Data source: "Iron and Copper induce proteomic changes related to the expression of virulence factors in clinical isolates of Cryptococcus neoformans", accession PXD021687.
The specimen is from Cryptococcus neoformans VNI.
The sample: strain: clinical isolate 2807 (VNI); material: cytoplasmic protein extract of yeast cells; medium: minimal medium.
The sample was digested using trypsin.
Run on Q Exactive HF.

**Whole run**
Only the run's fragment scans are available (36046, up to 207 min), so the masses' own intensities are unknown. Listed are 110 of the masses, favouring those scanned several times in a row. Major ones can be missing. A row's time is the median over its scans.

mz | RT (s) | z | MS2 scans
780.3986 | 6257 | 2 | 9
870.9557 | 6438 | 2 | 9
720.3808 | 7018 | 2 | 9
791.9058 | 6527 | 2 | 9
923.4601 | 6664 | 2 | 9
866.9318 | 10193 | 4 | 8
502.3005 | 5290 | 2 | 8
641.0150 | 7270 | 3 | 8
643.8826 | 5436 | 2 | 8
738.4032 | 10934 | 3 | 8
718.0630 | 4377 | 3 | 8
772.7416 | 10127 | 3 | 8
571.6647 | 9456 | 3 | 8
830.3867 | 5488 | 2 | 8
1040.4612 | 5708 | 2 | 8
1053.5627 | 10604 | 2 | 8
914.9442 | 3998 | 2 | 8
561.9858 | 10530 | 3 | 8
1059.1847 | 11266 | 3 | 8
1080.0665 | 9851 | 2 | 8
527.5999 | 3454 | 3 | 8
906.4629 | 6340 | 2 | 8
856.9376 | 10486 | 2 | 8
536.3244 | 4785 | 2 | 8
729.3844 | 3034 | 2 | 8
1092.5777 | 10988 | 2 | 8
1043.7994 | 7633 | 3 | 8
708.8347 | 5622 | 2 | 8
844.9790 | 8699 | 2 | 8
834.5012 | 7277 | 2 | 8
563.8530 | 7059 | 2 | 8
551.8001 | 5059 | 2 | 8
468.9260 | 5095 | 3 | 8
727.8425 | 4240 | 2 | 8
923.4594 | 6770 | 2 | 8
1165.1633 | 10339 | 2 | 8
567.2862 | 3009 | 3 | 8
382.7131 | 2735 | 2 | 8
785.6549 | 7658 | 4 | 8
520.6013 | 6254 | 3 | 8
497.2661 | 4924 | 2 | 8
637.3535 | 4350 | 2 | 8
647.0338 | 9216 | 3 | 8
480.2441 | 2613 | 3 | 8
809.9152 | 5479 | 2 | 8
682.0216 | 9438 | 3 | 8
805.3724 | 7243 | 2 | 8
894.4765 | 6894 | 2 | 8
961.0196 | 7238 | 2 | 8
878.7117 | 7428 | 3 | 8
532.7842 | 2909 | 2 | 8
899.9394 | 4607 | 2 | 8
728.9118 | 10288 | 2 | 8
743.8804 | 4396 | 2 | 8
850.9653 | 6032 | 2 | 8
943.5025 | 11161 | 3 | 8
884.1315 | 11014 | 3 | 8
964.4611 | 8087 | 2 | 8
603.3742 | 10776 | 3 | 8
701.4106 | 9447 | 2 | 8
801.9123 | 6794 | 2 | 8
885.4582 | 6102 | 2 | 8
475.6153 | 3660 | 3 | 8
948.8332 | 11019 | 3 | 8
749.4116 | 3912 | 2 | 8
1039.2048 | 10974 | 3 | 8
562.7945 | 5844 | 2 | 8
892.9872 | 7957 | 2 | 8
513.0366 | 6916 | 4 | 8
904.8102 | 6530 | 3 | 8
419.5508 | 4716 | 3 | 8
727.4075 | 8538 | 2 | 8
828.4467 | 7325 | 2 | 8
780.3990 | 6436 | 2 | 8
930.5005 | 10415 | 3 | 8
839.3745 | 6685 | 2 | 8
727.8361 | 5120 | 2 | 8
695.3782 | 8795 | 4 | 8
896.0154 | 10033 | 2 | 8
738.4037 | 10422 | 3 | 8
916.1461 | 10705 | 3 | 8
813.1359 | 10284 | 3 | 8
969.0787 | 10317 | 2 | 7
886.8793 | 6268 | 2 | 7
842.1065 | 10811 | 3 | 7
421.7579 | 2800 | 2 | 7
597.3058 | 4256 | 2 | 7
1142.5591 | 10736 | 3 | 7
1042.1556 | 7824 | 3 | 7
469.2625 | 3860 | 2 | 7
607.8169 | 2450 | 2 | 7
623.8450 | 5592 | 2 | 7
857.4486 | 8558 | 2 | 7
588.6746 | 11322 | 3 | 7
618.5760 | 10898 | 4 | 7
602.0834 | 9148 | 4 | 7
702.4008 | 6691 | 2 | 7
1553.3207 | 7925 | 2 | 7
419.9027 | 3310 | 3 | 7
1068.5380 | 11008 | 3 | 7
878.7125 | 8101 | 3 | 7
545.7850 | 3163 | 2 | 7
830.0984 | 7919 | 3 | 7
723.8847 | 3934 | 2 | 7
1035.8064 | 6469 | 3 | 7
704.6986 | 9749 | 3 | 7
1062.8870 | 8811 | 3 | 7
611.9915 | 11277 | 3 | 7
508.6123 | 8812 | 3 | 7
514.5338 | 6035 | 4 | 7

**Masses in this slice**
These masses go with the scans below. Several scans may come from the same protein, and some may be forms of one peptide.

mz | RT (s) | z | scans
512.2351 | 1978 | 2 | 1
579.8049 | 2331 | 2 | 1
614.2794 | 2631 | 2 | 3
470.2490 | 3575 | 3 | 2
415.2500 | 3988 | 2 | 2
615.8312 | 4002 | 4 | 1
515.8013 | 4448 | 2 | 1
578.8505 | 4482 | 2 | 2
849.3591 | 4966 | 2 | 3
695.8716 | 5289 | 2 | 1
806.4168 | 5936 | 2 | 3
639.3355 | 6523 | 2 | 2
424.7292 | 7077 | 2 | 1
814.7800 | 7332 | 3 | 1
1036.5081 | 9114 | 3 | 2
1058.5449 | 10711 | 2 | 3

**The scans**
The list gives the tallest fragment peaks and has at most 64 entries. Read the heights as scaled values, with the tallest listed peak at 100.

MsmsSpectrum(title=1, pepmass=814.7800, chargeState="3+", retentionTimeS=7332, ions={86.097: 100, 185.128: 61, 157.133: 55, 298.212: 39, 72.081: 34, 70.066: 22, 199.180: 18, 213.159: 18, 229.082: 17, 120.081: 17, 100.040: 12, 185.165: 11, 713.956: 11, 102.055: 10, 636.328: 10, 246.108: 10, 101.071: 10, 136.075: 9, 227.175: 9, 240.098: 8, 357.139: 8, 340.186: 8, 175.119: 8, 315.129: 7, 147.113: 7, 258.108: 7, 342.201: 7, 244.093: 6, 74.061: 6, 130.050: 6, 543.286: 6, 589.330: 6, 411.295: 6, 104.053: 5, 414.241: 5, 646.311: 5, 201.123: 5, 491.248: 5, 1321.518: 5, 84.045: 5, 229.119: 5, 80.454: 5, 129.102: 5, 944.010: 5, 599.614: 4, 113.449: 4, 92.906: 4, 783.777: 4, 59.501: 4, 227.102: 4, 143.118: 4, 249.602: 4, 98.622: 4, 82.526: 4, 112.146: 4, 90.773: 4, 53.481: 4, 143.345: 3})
What each peak is: no ion series assigned
Peptide matches: not identified

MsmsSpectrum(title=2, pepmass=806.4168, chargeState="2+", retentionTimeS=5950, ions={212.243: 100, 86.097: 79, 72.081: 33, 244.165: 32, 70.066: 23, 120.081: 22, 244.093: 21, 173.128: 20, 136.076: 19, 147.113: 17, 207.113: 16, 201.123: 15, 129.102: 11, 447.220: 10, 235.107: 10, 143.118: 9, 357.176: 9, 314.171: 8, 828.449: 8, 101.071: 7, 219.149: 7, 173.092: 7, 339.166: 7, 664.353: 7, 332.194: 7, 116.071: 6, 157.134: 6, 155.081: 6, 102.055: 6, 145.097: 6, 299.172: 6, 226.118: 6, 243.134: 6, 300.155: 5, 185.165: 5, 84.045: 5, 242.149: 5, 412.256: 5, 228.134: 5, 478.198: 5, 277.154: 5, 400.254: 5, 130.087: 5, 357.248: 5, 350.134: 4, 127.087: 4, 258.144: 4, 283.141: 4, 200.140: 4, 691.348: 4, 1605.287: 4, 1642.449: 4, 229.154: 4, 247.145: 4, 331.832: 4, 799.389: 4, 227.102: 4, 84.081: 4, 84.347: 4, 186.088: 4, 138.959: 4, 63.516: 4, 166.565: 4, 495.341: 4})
What each peak is:
y1 +K	147.113
y2 +P	244.165
y4 +GV	400.254
y8	828.449
b2 +EN	244.093
b3 +L	357.176
y1-H2O	129.102
y1-NH3	130.087
b3-H2O	339.166
a1	102.055
internal NLA	299.172
internal ELG	300.155
P immonium	70.066
V immonium	72.081
E-H2O immonium	84.045
K-NH3 immonium	84.081
L/I immonium	86.097
Peptide matches:
  ENLANELGELEGVPK (highly likely)
Source protein: Phosphatidylinositol transfer protein SFH5 (CNAG_02104, J9VVG9)

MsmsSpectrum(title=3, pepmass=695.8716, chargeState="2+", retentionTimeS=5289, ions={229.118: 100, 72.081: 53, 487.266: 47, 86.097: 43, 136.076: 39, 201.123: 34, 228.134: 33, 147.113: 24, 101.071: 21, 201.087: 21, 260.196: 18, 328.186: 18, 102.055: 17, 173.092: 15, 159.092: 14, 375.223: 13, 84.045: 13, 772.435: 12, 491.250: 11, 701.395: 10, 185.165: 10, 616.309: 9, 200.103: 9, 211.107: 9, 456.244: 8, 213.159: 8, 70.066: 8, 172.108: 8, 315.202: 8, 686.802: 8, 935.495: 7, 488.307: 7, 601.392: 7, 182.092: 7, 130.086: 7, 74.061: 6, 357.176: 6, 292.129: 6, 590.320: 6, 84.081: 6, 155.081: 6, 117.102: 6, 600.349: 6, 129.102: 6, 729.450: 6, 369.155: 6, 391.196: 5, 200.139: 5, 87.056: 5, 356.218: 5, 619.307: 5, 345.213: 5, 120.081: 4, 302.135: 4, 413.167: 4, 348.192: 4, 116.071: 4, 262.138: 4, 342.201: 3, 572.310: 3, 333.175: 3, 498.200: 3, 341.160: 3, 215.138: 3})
What each peak is:
y1 +K	147.113
y4 +PGW	487.266
y5 +L	600.349
y6 +T	701.395
y7 +A	772.435
y8 +Y	935.495
b2 +VE	229.118
b3 +V	328.186
b4 +Q	456.244
b5 +Y	619.307
y1-H2O	129.102
y1-NH3	130.086
y6-H2O++	342.201
b2-H2O	211.107
a2	201.123
internal PG	155.081
internal AT	173.092
internal VQ-CO	200.139
internal TL	215.138
internal VQ	228.134
internal QY	292.129
internal PGW	341.160
internal EVQ	357.176
internal VQY	391.196
P immonium	70.066
V immonium	72.081
T immonium	74.061
E-H2O immonium	84.045
K-NH3 immonium	84.081
L/I immonium	86.097
Q immonium	101.071
E immonium	102.055
Y immonium	136.076
W immonium	159.092
Peptide matches:
  VEVQYATLPGWK (almost certain)
Source protein: Adenylosuccinate synthetase (CNAG_02858, J9VI09)

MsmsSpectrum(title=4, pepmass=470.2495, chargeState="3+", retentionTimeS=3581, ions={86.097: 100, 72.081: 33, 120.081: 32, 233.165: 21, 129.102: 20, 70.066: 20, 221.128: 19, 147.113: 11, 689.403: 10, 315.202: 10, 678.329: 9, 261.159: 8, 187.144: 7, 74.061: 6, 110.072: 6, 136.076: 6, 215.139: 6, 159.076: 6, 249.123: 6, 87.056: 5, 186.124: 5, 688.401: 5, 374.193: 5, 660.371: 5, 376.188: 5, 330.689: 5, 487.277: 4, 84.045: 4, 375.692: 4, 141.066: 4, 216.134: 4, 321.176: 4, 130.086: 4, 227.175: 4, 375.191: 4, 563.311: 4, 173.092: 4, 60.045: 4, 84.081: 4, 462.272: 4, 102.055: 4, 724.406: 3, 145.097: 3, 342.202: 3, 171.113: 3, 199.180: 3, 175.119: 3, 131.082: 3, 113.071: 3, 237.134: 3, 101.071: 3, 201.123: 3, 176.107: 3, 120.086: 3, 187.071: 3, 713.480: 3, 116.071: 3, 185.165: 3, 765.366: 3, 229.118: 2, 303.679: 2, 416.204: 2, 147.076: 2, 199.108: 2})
What each peak is:
y1 +K	147.113
y1++	74.061
y3 +PA	315.202
y4 +F	462.272
y6 +PT	660.371
y6++	330.689
b2 +VH	237.134
b3 +H	374.193
b4 +L	487.277
b6++ +FD	375.191
y1-H2O	129.102
y1-NH3	130.086
y2-NH3	201.123
internal PT-CO	171.113
internal PT	199.108
internal TF-CO	221.128
internal LF-CO	233.165
internal TF	249.123
internal LF	261.159
internal LFD	376.188
P immonium	70.066
V immonium	72.081
K-NH3 immonium	84.081
L/I immonium	86.097
H immonium	110.072
F immonium	120.081
Peptide matches:
  VHHLFDPTFPAK (almost certain)
Source protein: Adenylosuccinate synthetase (CNAG_02858, J9VI09)

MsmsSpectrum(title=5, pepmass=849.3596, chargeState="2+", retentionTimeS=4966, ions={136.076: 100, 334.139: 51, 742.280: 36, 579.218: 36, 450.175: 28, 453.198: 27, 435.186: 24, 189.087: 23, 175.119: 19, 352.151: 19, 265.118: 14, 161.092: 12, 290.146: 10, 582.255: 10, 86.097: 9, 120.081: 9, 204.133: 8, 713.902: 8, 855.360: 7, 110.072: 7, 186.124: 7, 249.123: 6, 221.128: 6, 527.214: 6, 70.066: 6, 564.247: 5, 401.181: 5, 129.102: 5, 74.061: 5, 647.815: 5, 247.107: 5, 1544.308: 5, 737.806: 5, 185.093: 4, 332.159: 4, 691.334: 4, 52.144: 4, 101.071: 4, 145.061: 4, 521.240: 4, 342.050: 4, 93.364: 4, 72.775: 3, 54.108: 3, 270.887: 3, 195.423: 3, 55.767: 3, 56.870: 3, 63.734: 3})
What each peak is:
y1 +R	175.119
y2 +D	290.146
y3 +C(+57.02)	450.175
y4 +E	579.218
y5 +Y	742.280
y6 +L	855.360
b2 +TS	189.087
b3 +Y	352.151
b4 +T	453.198
b3-H2O	334.139
b4-H2O	435.186
b5-H2O	582.255
a1	74.061
a2	161.092
internal TF-CO	221.128
internal YT-H2O	247.107
internal TF	249.123
internal YT	265.118
internal YTFD	527.214
L/I immonium	86.097
Q immonium	101.071
F immonium	120.081
Y immonium	136.076
Peptide matches:
  TSYTFDQLYEC(+57.02)DR (almost certain)
Source protein: Phosphatidylserine decarboxylase (CNAG_00834, J9VMR5)

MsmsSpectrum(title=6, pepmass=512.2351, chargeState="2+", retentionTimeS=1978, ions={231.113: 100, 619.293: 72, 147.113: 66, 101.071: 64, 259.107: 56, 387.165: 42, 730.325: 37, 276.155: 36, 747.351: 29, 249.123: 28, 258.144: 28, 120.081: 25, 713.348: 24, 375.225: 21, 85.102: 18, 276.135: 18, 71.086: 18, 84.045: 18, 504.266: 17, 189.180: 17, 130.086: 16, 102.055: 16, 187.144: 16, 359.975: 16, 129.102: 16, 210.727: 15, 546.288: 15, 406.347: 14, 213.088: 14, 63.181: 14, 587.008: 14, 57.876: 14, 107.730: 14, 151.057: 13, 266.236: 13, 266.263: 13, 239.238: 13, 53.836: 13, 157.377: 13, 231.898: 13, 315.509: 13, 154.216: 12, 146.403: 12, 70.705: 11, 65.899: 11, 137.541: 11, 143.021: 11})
What each peak is:
y1 +K	147.113
y2 +E	276.155
y3 +V	375.225
y4 +E	504.266
y5 +D	619.293
y6 +Q	747.351
y1-H2O	129.102
y1-NH3	130.086
y2-H2O	258.144
y6-NH3	730.325
b2-H2O	259.107
b3-H2O	387.165
a1	102.055
a2	249.123
internal FQ	276.135
E-H2O immonium	84.045
Q immonium	101.071
F immonium	120.081
Peptide matches:
  EFQDEVEK (almost certain)
Source protein: Phosphatidylserine decarboxylase (CNAG_00834, J9VMR5)

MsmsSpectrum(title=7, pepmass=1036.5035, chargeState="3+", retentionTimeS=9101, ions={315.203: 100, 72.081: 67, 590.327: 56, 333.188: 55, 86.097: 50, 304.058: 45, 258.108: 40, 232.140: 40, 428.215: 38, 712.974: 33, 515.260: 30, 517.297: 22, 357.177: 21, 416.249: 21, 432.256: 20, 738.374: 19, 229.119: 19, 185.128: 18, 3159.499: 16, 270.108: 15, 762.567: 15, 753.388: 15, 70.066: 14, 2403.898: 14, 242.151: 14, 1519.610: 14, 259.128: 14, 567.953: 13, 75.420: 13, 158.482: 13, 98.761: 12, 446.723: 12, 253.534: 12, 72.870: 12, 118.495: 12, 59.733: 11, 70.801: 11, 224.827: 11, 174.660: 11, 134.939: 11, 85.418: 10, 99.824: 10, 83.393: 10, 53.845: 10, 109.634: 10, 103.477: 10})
What each peak is:
y2 +GR	232.140
y3 +T	333.188
y4 +V	432.256
y6 +GT	590.327
y7 +Y	753.388
b6	515.260
internal GAE	258.108
internal QEV	357.177
P immonium	70.066
V immonium	72.081
L/I immonium	86.097
Peptide matches:
  VGGGPFPTEDLATVGETLQEVGAEYGTVTGR (about even)
Source protein: Adenylosuccinate synthetase (CNAG_02858, J9VI09), if the peptide is right
Looks chimeric with: LAENPNVSVLLVEAGVNNPSEITDITTPAK, charge 3, m/z 1035.88; its peaks: b2 185.128, y3 315.203, y4 416.249, b4 428.215, y5 517.297, b7 738.374

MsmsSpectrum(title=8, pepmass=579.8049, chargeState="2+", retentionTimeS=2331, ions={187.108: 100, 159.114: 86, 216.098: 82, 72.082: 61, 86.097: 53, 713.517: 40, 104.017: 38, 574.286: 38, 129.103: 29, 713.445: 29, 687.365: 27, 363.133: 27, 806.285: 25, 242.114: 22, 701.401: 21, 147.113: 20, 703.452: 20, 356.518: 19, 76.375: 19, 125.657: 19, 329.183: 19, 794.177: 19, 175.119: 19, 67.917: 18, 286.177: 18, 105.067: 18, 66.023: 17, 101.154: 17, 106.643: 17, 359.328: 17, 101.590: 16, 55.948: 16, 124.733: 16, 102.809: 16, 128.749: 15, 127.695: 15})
What each peak is: no ion series assigned
Peptide matches: not identified

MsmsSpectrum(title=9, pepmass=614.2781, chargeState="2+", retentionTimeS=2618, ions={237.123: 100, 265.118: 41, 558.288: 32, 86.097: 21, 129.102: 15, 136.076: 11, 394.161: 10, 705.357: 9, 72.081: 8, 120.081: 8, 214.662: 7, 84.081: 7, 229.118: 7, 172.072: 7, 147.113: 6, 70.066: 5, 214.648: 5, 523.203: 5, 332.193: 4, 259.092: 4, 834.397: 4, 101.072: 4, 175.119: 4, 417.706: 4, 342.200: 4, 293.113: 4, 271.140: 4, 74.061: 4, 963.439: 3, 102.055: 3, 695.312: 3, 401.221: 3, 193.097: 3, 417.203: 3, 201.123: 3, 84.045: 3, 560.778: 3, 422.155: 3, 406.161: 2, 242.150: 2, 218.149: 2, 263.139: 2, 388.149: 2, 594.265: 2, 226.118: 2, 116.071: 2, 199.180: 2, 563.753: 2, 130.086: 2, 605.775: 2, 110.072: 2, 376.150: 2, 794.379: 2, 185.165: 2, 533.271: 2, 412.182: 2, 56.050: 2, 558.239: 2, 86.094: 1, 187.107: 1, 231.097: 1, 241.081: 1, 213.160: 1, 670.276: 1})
What each peak is:
y1 +K	147.113
y2 +A	218.149
y3 +N	332.193
y5 +PE	558.288
y6 +F	705.357
y7 +E	834.397
y7++	417.706
y8 +E	963.439
y9++ +Y	563.753
b2 +TY	265.118
b3 +E	394.161
b4 +E	523.203
b5 +F	670.276
y1-H2O	129.102
y1-NH3	130.086
y2-NH3	201.123
b3-H2O	376.150
a1	74.061
a2	237.123
internal EE-CO	231.097
internal EE-H2O	241.081
internal EE	259.092
internal YE	293.113
internal EEF-H2O	388.149
internal EEF	406.161
internal PENA	412.182
internal YEE	422.155
P immonium	70.066
E-H2O immonium	84.045
K-NH3 immonium	84.081
E immonium	102.055
F immonium	120.081
Y immonium	136.076
Peptide matches:
  TYEEFPENAK (almost certain)
Source protein: Adenylosuccinate synthetase (CNAG_02858, J9VI09)

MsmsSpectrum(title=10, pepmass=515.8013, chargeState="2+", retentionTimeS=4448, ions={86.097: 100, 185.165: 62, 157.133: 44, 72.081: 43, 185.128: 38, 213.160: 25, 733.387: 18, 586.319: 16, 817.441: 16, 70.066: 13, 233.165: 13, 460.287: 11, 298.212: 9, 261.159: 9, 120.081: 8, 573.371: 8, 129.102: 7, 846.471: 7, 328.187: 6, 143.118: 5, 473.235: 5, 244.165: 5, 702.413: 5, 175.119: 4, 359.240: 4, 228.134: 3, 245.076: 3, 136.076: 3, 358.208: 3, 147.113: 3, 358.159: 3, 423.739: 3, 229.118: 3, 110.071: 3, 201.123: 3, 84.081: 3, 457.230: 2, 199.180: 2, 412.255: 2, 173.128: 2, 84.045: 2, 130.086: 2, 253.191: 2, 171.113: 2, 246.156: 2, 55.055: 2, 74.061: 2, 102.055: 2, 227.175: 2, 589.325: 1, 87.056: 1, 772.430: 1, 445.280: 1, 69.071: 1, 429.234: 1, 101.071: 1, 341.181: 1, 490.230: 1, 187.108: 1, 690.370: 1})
What each peak is:
y1 +K	147.113
y2 +P	244.165
y3 +N	358.208
y4 +D	473.235
y5 +I	586.319
y6 +F	733.387
y7 +I	846.471
y7++	423.739
b2 +AI	185.128
b3 +I	298.212
b4 +F	445.280
y1-H2O	129.102
y1-NH3	130.086
y3-NH3	341.181
a2	157.133
internal II-CO	199.180
internal ID-CO	201.123
internal II	227.175
internal ID	229.118
internal IF-CO	233.165
internal IF	261.159
internal FIDN	490.230
P immonium	70.066
K-NH3 immonium	84.081
L/I immonium	86.097
N immonium	87.056
F immonium	120.081
Peptide matches:
  AIIFIDNPK (almost certain)
Source protein: Phosphatidylserine decarboxylase (CNAG_00834, J9VMR5)
Looks chimeric with: VLDELTLAR, charge 2, m/z 515.30; its peaks: y1 175.119, b2 213.160, y2 246.156, b3 328.187, y3 359.240, b4 457.230, y4 460.287, y5 573.371, y6 702.413, y7 817.441

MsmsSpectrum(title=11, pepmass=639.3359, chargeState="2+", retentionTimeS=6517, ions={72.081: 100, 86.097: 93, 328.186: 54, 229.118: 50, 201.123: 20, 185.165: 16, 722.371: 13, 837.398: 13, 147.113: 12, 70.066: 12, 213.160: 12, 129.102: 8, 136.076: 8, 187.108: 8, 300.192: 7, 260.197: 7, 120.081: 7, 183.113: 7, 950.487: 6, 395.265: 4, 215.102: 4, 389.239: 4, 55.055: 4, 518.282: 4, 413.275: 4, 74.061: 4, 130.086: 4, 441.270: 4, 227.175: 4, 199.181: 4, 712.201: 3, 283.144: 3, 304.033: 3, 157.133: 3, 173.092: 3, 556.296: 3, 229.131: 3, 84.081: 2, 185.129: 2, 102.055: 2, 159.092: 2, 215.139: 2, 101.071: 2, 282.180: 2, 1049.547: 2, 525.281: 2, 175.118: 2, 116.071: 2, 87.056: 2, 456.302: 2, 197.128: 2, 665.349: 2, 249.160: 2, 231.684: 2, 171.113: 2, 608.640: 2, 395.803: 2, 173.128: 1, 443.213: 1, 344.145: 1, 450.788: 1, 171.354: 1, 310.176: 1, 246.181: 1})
What each peak is:
y1 +K	147.113
y2 +I	260.197
y3 +E	389.239
y4 +E	518.282
y5 +F	665.349
y6 +G	722.371
y7 +D	837.398
y8 +L	950.487
y9 +V	1049.547
y9++	525.281
b2 +LD	229.118
b3 +V	328.186
b4 +L	441.270
b5 +D	556.296
y1-H2O	129.102
y1-NH3	130.086
b3-H2O	310.176
a2	201.123
a3	300.192
a4	413.275
internal VL-CO	185.165
internal DV-CO	187.108
internal VL	213.160
internal DV	215.102
internal DVLD	443.213
V immonium	72.081
K-NH3 immonium	84.081
L/I immonium	86.097
E immonium	102.055
F immonium	120.081
Peptide matches:
  LDVLDGFEEIK (almost certain)
Source protein: Adenylosuccinate synthetase (CNAG_02858, J9VI09)

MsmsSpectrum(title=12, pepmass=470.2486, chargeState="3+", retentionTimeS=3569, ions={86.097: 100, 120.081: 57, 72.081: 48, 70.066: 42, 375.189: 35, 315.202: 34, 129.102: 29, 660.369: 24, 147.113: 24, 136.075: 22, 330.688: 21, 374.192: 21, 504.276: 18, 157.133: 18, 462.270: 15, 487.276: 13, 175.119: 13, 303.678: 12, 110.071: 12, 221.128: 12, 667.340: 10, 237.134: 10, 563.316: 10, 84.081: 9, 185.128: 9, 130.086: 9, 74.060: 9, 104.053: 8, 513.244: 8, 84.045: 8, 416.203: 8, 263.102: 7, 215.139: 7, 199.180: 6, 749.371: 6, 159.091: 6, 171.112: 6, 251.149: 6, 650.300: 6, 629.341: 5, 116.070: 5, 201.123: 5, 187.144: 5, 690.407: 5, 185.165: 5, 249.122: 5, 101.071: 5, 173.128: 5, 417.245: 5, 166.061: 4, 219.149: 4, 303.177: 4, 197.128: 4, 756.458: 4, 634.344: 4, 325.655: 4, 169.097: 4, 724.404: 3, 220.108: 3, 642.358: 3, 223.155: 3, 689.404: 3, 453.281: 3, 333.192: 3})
The same precursor as scan 4 and at about the same time. Shared peaks include scan 4's b4, b6++, y1, y1++, y3, y4, y6 and y6++.
What each peak is:
y1 +K	147.113
y1++	74.060
y3 +PA	315.202
y4 +F	462.270
y5 +T	563.316
y6 +P	660.369
y6++	330.688
b2 +VH	237.134
b3 +H	374.192
b4 +L	487.276
b5 +F	634.344
b6 +D	749.371
b6++	375.189
y1-H2O	129.102
y1-NH3	130.086
y2-NH3	201.123
y6-H2O	642.358
internal PA	169.097
internal TF-CO	221.128
internal HL-CO	223.155
internal TF	249.122
internal HL	251.149
internal FD	263.102
internal HLFD	513.244
P immonium	70.066
V immonium	72.081
K-NH3 immonium	84.081
L/I immonium	86.097
H immonium	110.071
F immonium	120.081
Peptide matches:
  VHHLFDPTFPAK (almost certain)
Source protein: Adenylosuccinate synthetase (CNAG_02858, J9VI09)

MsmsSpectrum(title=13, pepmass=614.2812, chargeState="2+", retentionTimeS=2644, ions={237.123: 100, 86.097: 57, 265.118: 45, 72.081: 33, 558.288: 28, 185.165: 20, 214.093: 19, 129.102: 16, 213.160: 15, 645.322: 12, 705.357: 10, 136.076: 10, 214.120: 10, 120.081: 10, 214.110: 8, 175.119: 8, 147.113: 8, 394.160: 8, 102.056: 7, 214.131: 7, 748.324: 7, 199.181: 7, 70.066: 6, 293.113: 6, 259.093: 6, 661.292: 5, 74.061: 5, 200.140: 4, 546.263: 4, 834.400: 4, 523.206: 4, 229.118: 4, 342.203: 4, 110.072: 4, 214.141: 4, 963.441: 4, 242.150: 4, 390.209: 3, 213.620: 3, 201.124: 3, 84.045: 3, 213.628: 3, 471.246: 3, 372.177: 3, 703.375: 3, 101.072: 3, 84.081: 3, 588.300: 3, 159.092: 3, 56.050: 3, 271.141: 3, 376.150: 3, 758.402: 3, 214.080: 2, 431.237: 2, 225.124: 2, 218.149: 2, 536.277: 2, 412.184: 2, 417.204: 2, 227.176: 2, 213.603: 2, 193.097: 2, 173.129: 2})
Same precursor as scan 9 and at about the same time. The peaks in common include scan 9's b3, b4, y1, y2, y5, y6, y7 and y8.
What each peak is:
y1 +K	147.113
y2 +A	218.149
y5 +PEN	558.288
y6 +F	705.357
y7 +E	834.400
y8 +E	963.441
b2 +TY	265.118
b3 +E	394.160
b4 +E	523.206
y1-H2O	129.102
y2-H2O	200.140
y2-NH3	201.124
b3-H2O	376.150
a1	74.061
a2	237.123
internal EE	259.093
internal YE	293.113
internal PENA	412.184
P immonium	70.066
E-H2O immonium	84.045
K-NH3 immonium	84.081
E immonium	102.056
F immonium	120.081
Y immonium	136.076
Peptide matches:
  TYEEFPENAK (almost certain)
Source protein: Adenylosuccinate synthetase (CNAG_02858, J9VI09)

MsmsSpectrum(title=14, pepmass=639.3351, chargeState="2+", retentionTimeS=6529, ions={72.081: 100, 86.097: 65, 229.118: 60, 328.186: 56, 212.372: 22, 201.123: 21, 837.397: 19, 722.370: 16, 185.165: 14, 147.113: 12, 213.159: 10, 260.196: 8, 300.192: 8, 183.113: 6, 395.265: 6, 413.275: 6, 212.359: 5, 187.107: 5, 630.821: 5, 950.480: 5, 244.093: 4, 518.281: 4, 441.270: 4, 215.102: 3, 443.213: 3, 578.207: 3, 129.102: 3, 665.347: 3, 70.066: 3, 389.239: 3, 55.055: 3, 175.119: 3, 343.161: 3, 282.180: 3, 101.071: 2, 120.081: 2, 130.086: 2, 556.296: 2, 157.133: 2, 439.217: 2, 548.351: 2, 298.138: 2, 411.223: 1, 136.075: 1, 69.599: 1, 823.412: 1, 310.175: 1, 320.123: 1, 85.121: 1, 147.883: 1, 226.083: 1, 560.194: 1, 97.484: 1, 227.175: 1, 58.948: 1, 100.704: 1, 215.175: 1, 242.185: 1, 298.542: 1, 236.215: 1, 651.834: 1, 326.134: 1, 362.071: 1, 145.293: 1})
Same precursor as scan 11 and at about the same time. Shared peaks include that scan's y1, y2, y3, y4, y5, y6, y7 and y8.
What each peak is:
y1 +K	147.113
y2 +I	260.196
y3 +E	389.239
y4 +E	518.281
y5 +F	665.347
y6 +G	722.370
y7 +D	837.397
y8 +L	950.480
b2 +LD	229.118
b3 +V	328.186
b4 +L	441.270
b5 +D	556.296
y1-H2O	129.102
y1-NH3	130.086
y2-H2O	242.185
b3-H2O	310.175
a2	201.123
a3	300.192
a4	413.275
parent-NH3++	630.821
internal VL-CO	185.165
internal DV-CO	187.107
internal VL	213.159
internal DV	215.102
internal DGF	320.123
internal DVLD	443.213
V immonium	72.081
L/I immonium	86.097
F immonium	120.081
Peptide matches:
  LDVLDGFEEIK (almost certain)
Source protein: Adenylosuccinate synthetase (CNAG_02858, J9VI09)

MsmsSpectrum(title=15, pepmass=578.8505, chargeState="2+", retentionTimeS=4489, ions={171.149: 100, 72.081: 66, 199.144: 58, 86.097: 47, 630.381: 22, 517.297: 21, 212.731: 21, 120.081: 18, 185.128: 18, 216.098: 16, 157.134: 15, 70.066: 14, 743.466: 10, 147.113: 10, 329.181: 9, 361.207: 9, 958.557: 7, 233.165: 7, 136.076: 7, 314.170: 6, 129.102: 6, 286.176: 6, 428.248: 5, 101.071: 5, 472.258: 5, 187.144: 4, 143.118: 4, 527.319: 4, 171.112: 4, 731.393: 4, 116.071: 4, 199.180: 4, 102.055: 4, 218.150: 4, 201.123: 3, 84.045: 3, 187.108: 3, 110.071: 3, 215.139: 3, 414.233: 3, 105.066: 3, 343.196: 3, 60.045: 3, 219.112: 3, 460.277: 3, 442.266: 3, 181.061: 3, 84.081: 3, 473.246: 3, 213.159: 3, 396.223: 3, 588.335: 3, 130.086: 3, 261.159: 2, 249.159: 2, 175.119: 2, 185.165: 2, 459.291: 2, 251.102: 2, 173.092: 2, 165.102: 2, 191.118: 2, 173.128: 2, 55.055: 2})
What each peak is: no ion series assigned
Peptide matches: no reliable match

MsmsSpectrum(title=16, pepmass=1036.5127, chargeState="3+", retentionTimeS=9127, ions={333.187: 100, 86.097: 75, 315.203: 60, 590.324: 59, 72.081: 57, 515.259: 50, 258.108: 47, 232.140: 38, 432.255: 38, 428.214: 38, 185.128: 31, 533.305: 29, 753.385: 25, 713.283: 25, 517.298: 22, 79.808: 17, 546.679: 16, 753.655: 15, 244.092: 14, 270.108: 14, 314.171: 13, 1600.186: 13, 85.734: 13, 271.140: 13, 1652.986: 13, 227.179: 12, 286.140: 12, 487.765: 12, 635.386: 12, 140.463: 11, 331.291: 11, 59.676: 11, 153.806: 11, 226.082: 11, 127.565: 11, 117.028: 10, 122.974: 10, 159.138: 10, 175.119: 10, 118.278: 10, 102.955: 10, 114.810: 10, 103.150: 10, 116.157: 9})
What each peak is:
y1 +R	175.119
y2 +G	232.140
y3 +T	333.187
y4 +V	432.255
y5 +T	533.305
y6 +G	590.324
y7 +Y	753.385
b4	271.140
b6 +PF	515.259
internal QE	258.108
internal VGE	286.140
V immonium	72.081
L/I immonium	86.097
Peptide matches:
  VGGGPFPTEDLATVGETLQEVGAEYGTVTGR (highly likely)
Source protein: Adenylosuccinate synthetase (CNAG_02858, J9VI09)
Looks chimeric with: LAENPNVSVLLVEAGVNNPSEITDITTPAK, charge 3, m/z 1035.88; its peaks: b2 185.128, b3 314.171, y3 315.203, b4 428.214, y5 517.298

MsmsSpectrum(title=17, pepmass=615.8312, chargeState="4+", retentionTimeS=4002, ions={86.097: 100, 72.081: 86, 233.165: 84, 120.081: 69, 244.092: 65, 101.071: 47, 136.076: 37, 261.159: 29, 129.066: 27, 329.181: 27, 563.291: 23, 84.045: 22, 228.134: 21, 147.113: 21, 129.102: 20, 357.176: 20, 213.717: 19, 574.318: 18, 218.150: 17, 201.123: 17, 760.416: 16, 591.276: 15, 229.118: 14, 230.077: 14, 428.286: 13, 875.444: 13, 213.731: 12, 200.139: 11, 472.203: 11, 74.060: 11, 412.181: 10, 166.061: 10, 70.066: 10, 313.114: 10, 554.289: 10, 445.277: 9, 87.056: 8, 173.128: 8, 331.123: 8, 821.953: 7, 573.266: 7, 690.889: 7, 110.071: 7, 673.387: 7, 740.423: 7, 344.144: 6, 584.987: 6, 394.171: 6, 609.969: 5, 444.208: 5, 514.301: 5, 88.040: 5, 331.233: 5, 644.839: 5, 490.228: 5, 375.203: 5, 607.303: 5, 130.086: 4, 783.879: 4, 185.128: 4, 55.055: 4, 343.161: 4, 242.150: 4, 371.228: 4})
What each peak is:
y1 +K	147.113
y1++	74.060
y3 +AL	331.233
y4 +P	428.286
y12++	690.889
y13++ +V	740.423
y14++ +Y	821.953
b2 +FL	261.159
b3 +N	375.203
b4 +D	490.228
b5 +T	591.276
y1-H2O	129.102
y1-NH3	130.086
b5-H2O	573.266
a2	233.165
internal TV-CO	173.128
internal AL	185.128
internal LN-CO	200.139
internal TV	201.123
internal LN	228.134
internal ND	230.077
internal NDT-H2O	313.114
internal TVQ	329.181
internal NDT	331.123
internal LND	343.161
internal LNDT	444.208
P immonium	70.066
V immonium	72.081
Q-NH3 immonium	84.045
L/I immonium	86.097
N immonium	87.056
D immonium	88.040
Q immonium	101.071
H immonium	110.071
F immonium	120.081
Y immonium	136.076
Peptide matches:
  FLNDTVQYVDQHPKPLHPALK (highly likely)
Source protein: Phosphatidylserine decarboxylase (CNAG_00834, J9VMR5)
Looks chimeric with: GADLDSVENIAK, charge 2, m/z 616.31; its peaks: b2 129.066, y2 218.150, b3 244.092, b4 357.176, y4 445.277, b5 472.203, y5 574.318, y6 673.387, y7 760.416, y8 875.444

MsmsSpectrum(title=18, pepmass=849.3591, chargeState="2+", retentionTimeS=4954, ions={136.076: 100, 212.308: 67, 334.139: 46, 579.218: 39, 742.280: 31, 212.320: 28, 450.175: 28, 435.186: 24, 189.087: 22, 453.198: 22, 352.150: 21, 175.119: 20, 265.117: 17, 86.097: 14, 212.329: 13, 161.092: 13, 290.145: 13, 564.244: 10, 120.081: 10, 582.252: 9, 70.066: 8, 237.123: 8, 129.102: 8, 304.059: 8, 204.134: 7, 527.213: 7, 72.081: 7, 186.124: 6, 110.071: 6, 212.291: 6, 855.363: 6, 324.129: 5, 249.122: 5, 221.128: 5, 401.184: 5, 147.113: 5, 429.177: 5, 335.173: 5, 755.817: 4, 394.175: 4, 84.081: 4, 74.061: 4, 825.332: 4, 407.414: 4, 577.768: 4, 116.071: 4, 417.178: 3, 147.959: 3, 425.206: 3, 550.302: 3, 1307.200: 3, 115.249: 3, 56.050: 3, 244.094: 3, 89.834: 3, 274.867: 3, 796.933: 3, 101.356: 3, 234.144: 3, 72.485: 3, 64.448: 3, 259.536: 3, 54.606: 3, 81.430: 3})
The same precursor as scan 5 and at about the same time. Shared peaks include scan 5's b3, b4, y1, y2, y3, y4, y5 and y6.
What each peak is:
y1 +R	175.119
y2 +D	290.145
y3 +C(+57.02)	450.175
y4 +E	579.218
y5 +Y	742.280
y6 +L	855.363
b2 +TS	189.087
b3 +Y	352.150
b4 +T	453.198
b3-H2O	334.139
b4-H2O	435.186
b5-H2O	582.252
b7-H2O	825.332
a1	74.061
a2	161.092
internal TF-CO	221.128
internal YT-CO	237.123
internal DQ	244.094
internal TF	249.122
internal YT	265.117
internal YTFD	527.213
L/I immonium	86.097
F immonium	120.081
Y immonium	136.076
Peptide matches:
  TSYTFDQLYEC(+57.02)DR (almost certain)
Source protein: Phosphatidylserine decarboxylase (CNAG_00834, J9VMR5)

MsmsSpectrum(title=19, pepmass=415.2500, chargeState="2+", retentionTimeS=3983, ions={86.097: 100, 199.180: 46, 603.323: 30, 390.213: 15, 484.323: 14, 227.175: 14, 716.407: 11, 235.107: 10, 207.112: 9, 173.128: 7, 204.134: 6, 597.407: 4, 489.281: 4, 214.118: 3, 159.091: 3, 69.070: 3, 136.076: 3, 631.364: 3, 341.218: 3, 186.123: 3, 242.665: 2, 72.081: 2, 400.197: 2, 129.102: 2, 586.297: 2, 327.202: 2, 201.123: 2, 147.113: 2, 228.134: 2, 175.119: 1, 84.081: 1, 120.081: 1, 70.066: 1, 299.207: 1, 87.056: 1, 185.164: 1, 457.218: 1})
What each peak is:
y1 +K	147.113
y2 +G	204.134
y3 +W	390.213
y4 +V	489.281
y5 +N	603.323
y6 +L	716.407
b2 +IL	227.175
b3 +N	341.218
y1-H2O	129.102
y2-H2O	186.123
y5-NH3	586.297
a2	199.180
internal NV	214.118
internal LN	228.134
internal LNV	327.202
internal NVW	400.197
internal NVWG	457.218
V immonium	72.081
K-NH3 immonium	84.081
L/I immonium	86.097
N immonium	87.056
W immonium	159.091
Peptide matches:
  ILNVWGK (almost certain)
Source protein: Phosphatidylserine decarboxylase (CNAG_00834, J9VMR5)

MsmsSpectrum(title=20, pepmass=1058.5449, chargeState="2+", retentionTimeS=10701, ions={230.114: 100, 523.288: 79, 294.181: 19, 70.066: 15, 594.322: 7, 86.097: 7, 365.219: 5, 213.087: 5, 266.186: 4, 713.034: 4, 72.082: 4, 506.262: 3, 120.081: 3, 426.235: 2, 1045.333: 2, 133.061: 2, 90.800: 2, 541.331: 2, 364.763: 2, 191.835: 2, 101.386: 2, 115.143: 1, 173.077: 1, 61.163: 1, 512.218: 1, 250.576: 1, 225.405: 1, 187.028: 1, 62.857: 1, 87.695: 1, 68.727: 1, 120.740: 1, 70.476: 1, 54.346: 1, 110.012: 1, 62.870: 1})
What each peak is: no ion series assigned
Peptide matches: no peptide assigned

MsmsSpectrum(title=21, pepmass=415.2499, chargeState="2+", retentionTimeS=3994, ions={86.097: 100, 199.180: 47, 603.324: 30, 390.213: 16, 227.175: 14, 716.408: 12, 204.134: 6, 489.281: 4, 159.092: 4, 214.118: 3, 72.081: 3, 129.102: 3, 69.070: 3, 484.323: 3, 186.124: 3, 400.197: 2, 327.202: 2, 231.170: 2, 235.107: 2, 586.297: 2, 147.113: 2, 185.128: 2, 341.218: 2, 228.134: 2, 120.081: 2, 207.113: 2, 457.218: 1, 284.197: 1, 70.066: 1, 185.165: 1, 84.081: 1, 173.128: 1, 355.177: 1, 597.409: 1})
Same precursor as scan 19 and at about the same time. The peaks in common include that scan's b2, b3, y1, y2, y3, y4, y5 and y6.
What each peak is:
y1 +K	147.113
y2 +G	204.134
y3 +W	390.213
y4 +V	489.281
y5 +N	603.324
y6 +L	716.408
b2 +IL	227.175
b3 +N	341.218
y1-H2O	129.102
y2-H2O	186.124
y5-NH3	586.297
a2	199.180
internal NV	214.118
internal LN	228.134
internal LNV	327.202
internal NVW	400.197
internal NVWG	457.218
V immonium	72.081
K-NH3 immonium	84.081
L/I immonium	86.097
W immonium	159.092
Peptide matches:
  ILNVWGK (almost certain)
Source protein: Phosphatidylserine decarboxylase (CNAG_00834, J9VMR5)

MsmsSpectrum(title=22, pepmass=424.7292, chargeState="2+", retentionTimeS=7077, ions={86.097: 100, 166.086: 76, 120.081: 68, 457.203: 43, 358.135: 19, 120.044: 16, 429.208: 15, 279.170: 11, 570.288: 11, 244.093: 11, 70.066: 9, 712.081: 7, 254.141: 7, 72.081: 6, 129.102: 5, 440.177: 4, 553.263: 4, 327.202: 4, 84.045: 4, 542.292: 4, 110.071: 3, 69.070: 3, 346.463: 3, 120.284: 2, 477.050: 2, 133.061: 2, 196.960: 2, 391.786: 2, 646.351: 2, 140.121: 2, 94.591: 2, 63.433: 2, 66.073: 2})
What each peak is:
y1 +F	166.086
y2 +I	279.170
b2 +DQ	244.093
b3 +N	358.135
b4 +V	457.203
b5 +I	570.288
b4-NH3	440.177
b5-NH3	553.263
a4	429.208
a5	542.292
internal NVI	327.202
V immonium	72.081
Q-NH3 immonium	84.045
L/I immonium	86.097
F immonium	120.081
Peptide matches:
  DQNVIIF (almost certain)
Source protein: Adenylosuccinate synthetase (CNAG_02858, J9VI09)

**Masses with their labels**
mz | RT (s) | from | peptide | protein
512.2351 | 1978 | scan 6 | EFQDEVEK | Phosphatidylserine decarboxylase (J9VMR5)
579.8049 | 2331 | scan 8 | no label | -
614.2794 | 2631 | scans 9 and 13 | TYEEFPENAK | Adenylosuccinate synthetase (J9VI09)
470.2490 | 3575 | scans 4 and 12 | VHHLFDPTFPAK | Adenylosuccinate synthetase (J9VI09)
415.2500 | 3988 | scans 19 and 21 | ILNVWGK | Phosphatidylserine decarboxylase (J9VMR5)
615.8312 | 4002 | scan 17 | FLNDTVQYVDQHPKPLHPALK | Phosphatidylserine decarboxylase (J9VMR5)
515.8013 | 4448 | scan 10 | AIIFIDNPK | Phosphatidylserine decarboxylase (J9VMR5)
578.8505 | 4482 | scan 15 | no label | -
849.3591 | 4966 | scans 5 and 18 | TSYTFDQLYEC(+57.02)DR | Phosphatidylserine decarboxylase (J9VMR5)
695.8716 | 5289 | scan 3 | VEVQYATLPGWK | Adenylosuccinate synthetase (J9VI09)
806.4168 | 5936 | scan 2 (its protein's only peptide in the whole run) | ENLANELGELEGVPK | Phosphatidylinositol transfer protein SFH5 (J9VVG9) (rests on one peptide)
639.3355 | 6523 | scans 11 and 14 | LDVLDGFEEIK | Adenylosuccinate synthetase (J9VI09)
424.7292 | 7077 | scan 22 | DQNVIIF | Adenylosuccinate synthetase (J9VI09)
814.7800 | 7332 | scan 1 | no label | -
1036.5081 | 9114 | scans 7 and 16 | VGGGPFPTEDLATVGETLQEVGAEYGTVTGR | Adenylosuccinate synthetase (J9VI09)
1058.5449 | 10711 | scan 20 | no label | -

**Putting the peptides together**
- Scans 3, 4, 9, 11, 12, 13, 14, 16 and 22: 6 peptides of Adenylosuccinate synthetase (CNAG_02858, J9VI09). These scans cover residues 158-169, 278-308, 337-347, 372-383, 391-400 and 424-430 of its 430 residues. Scan 7 may belong here too.
- Scans 5, 6, 10, 17, 18, 19 and 21: 5 peptides of Phosphatidylserine decarboxylase (CNAG_00834, J9VMR5). These scans cover residues 30-58, 153-159, 195-207 and 354-362 of its 436 residues.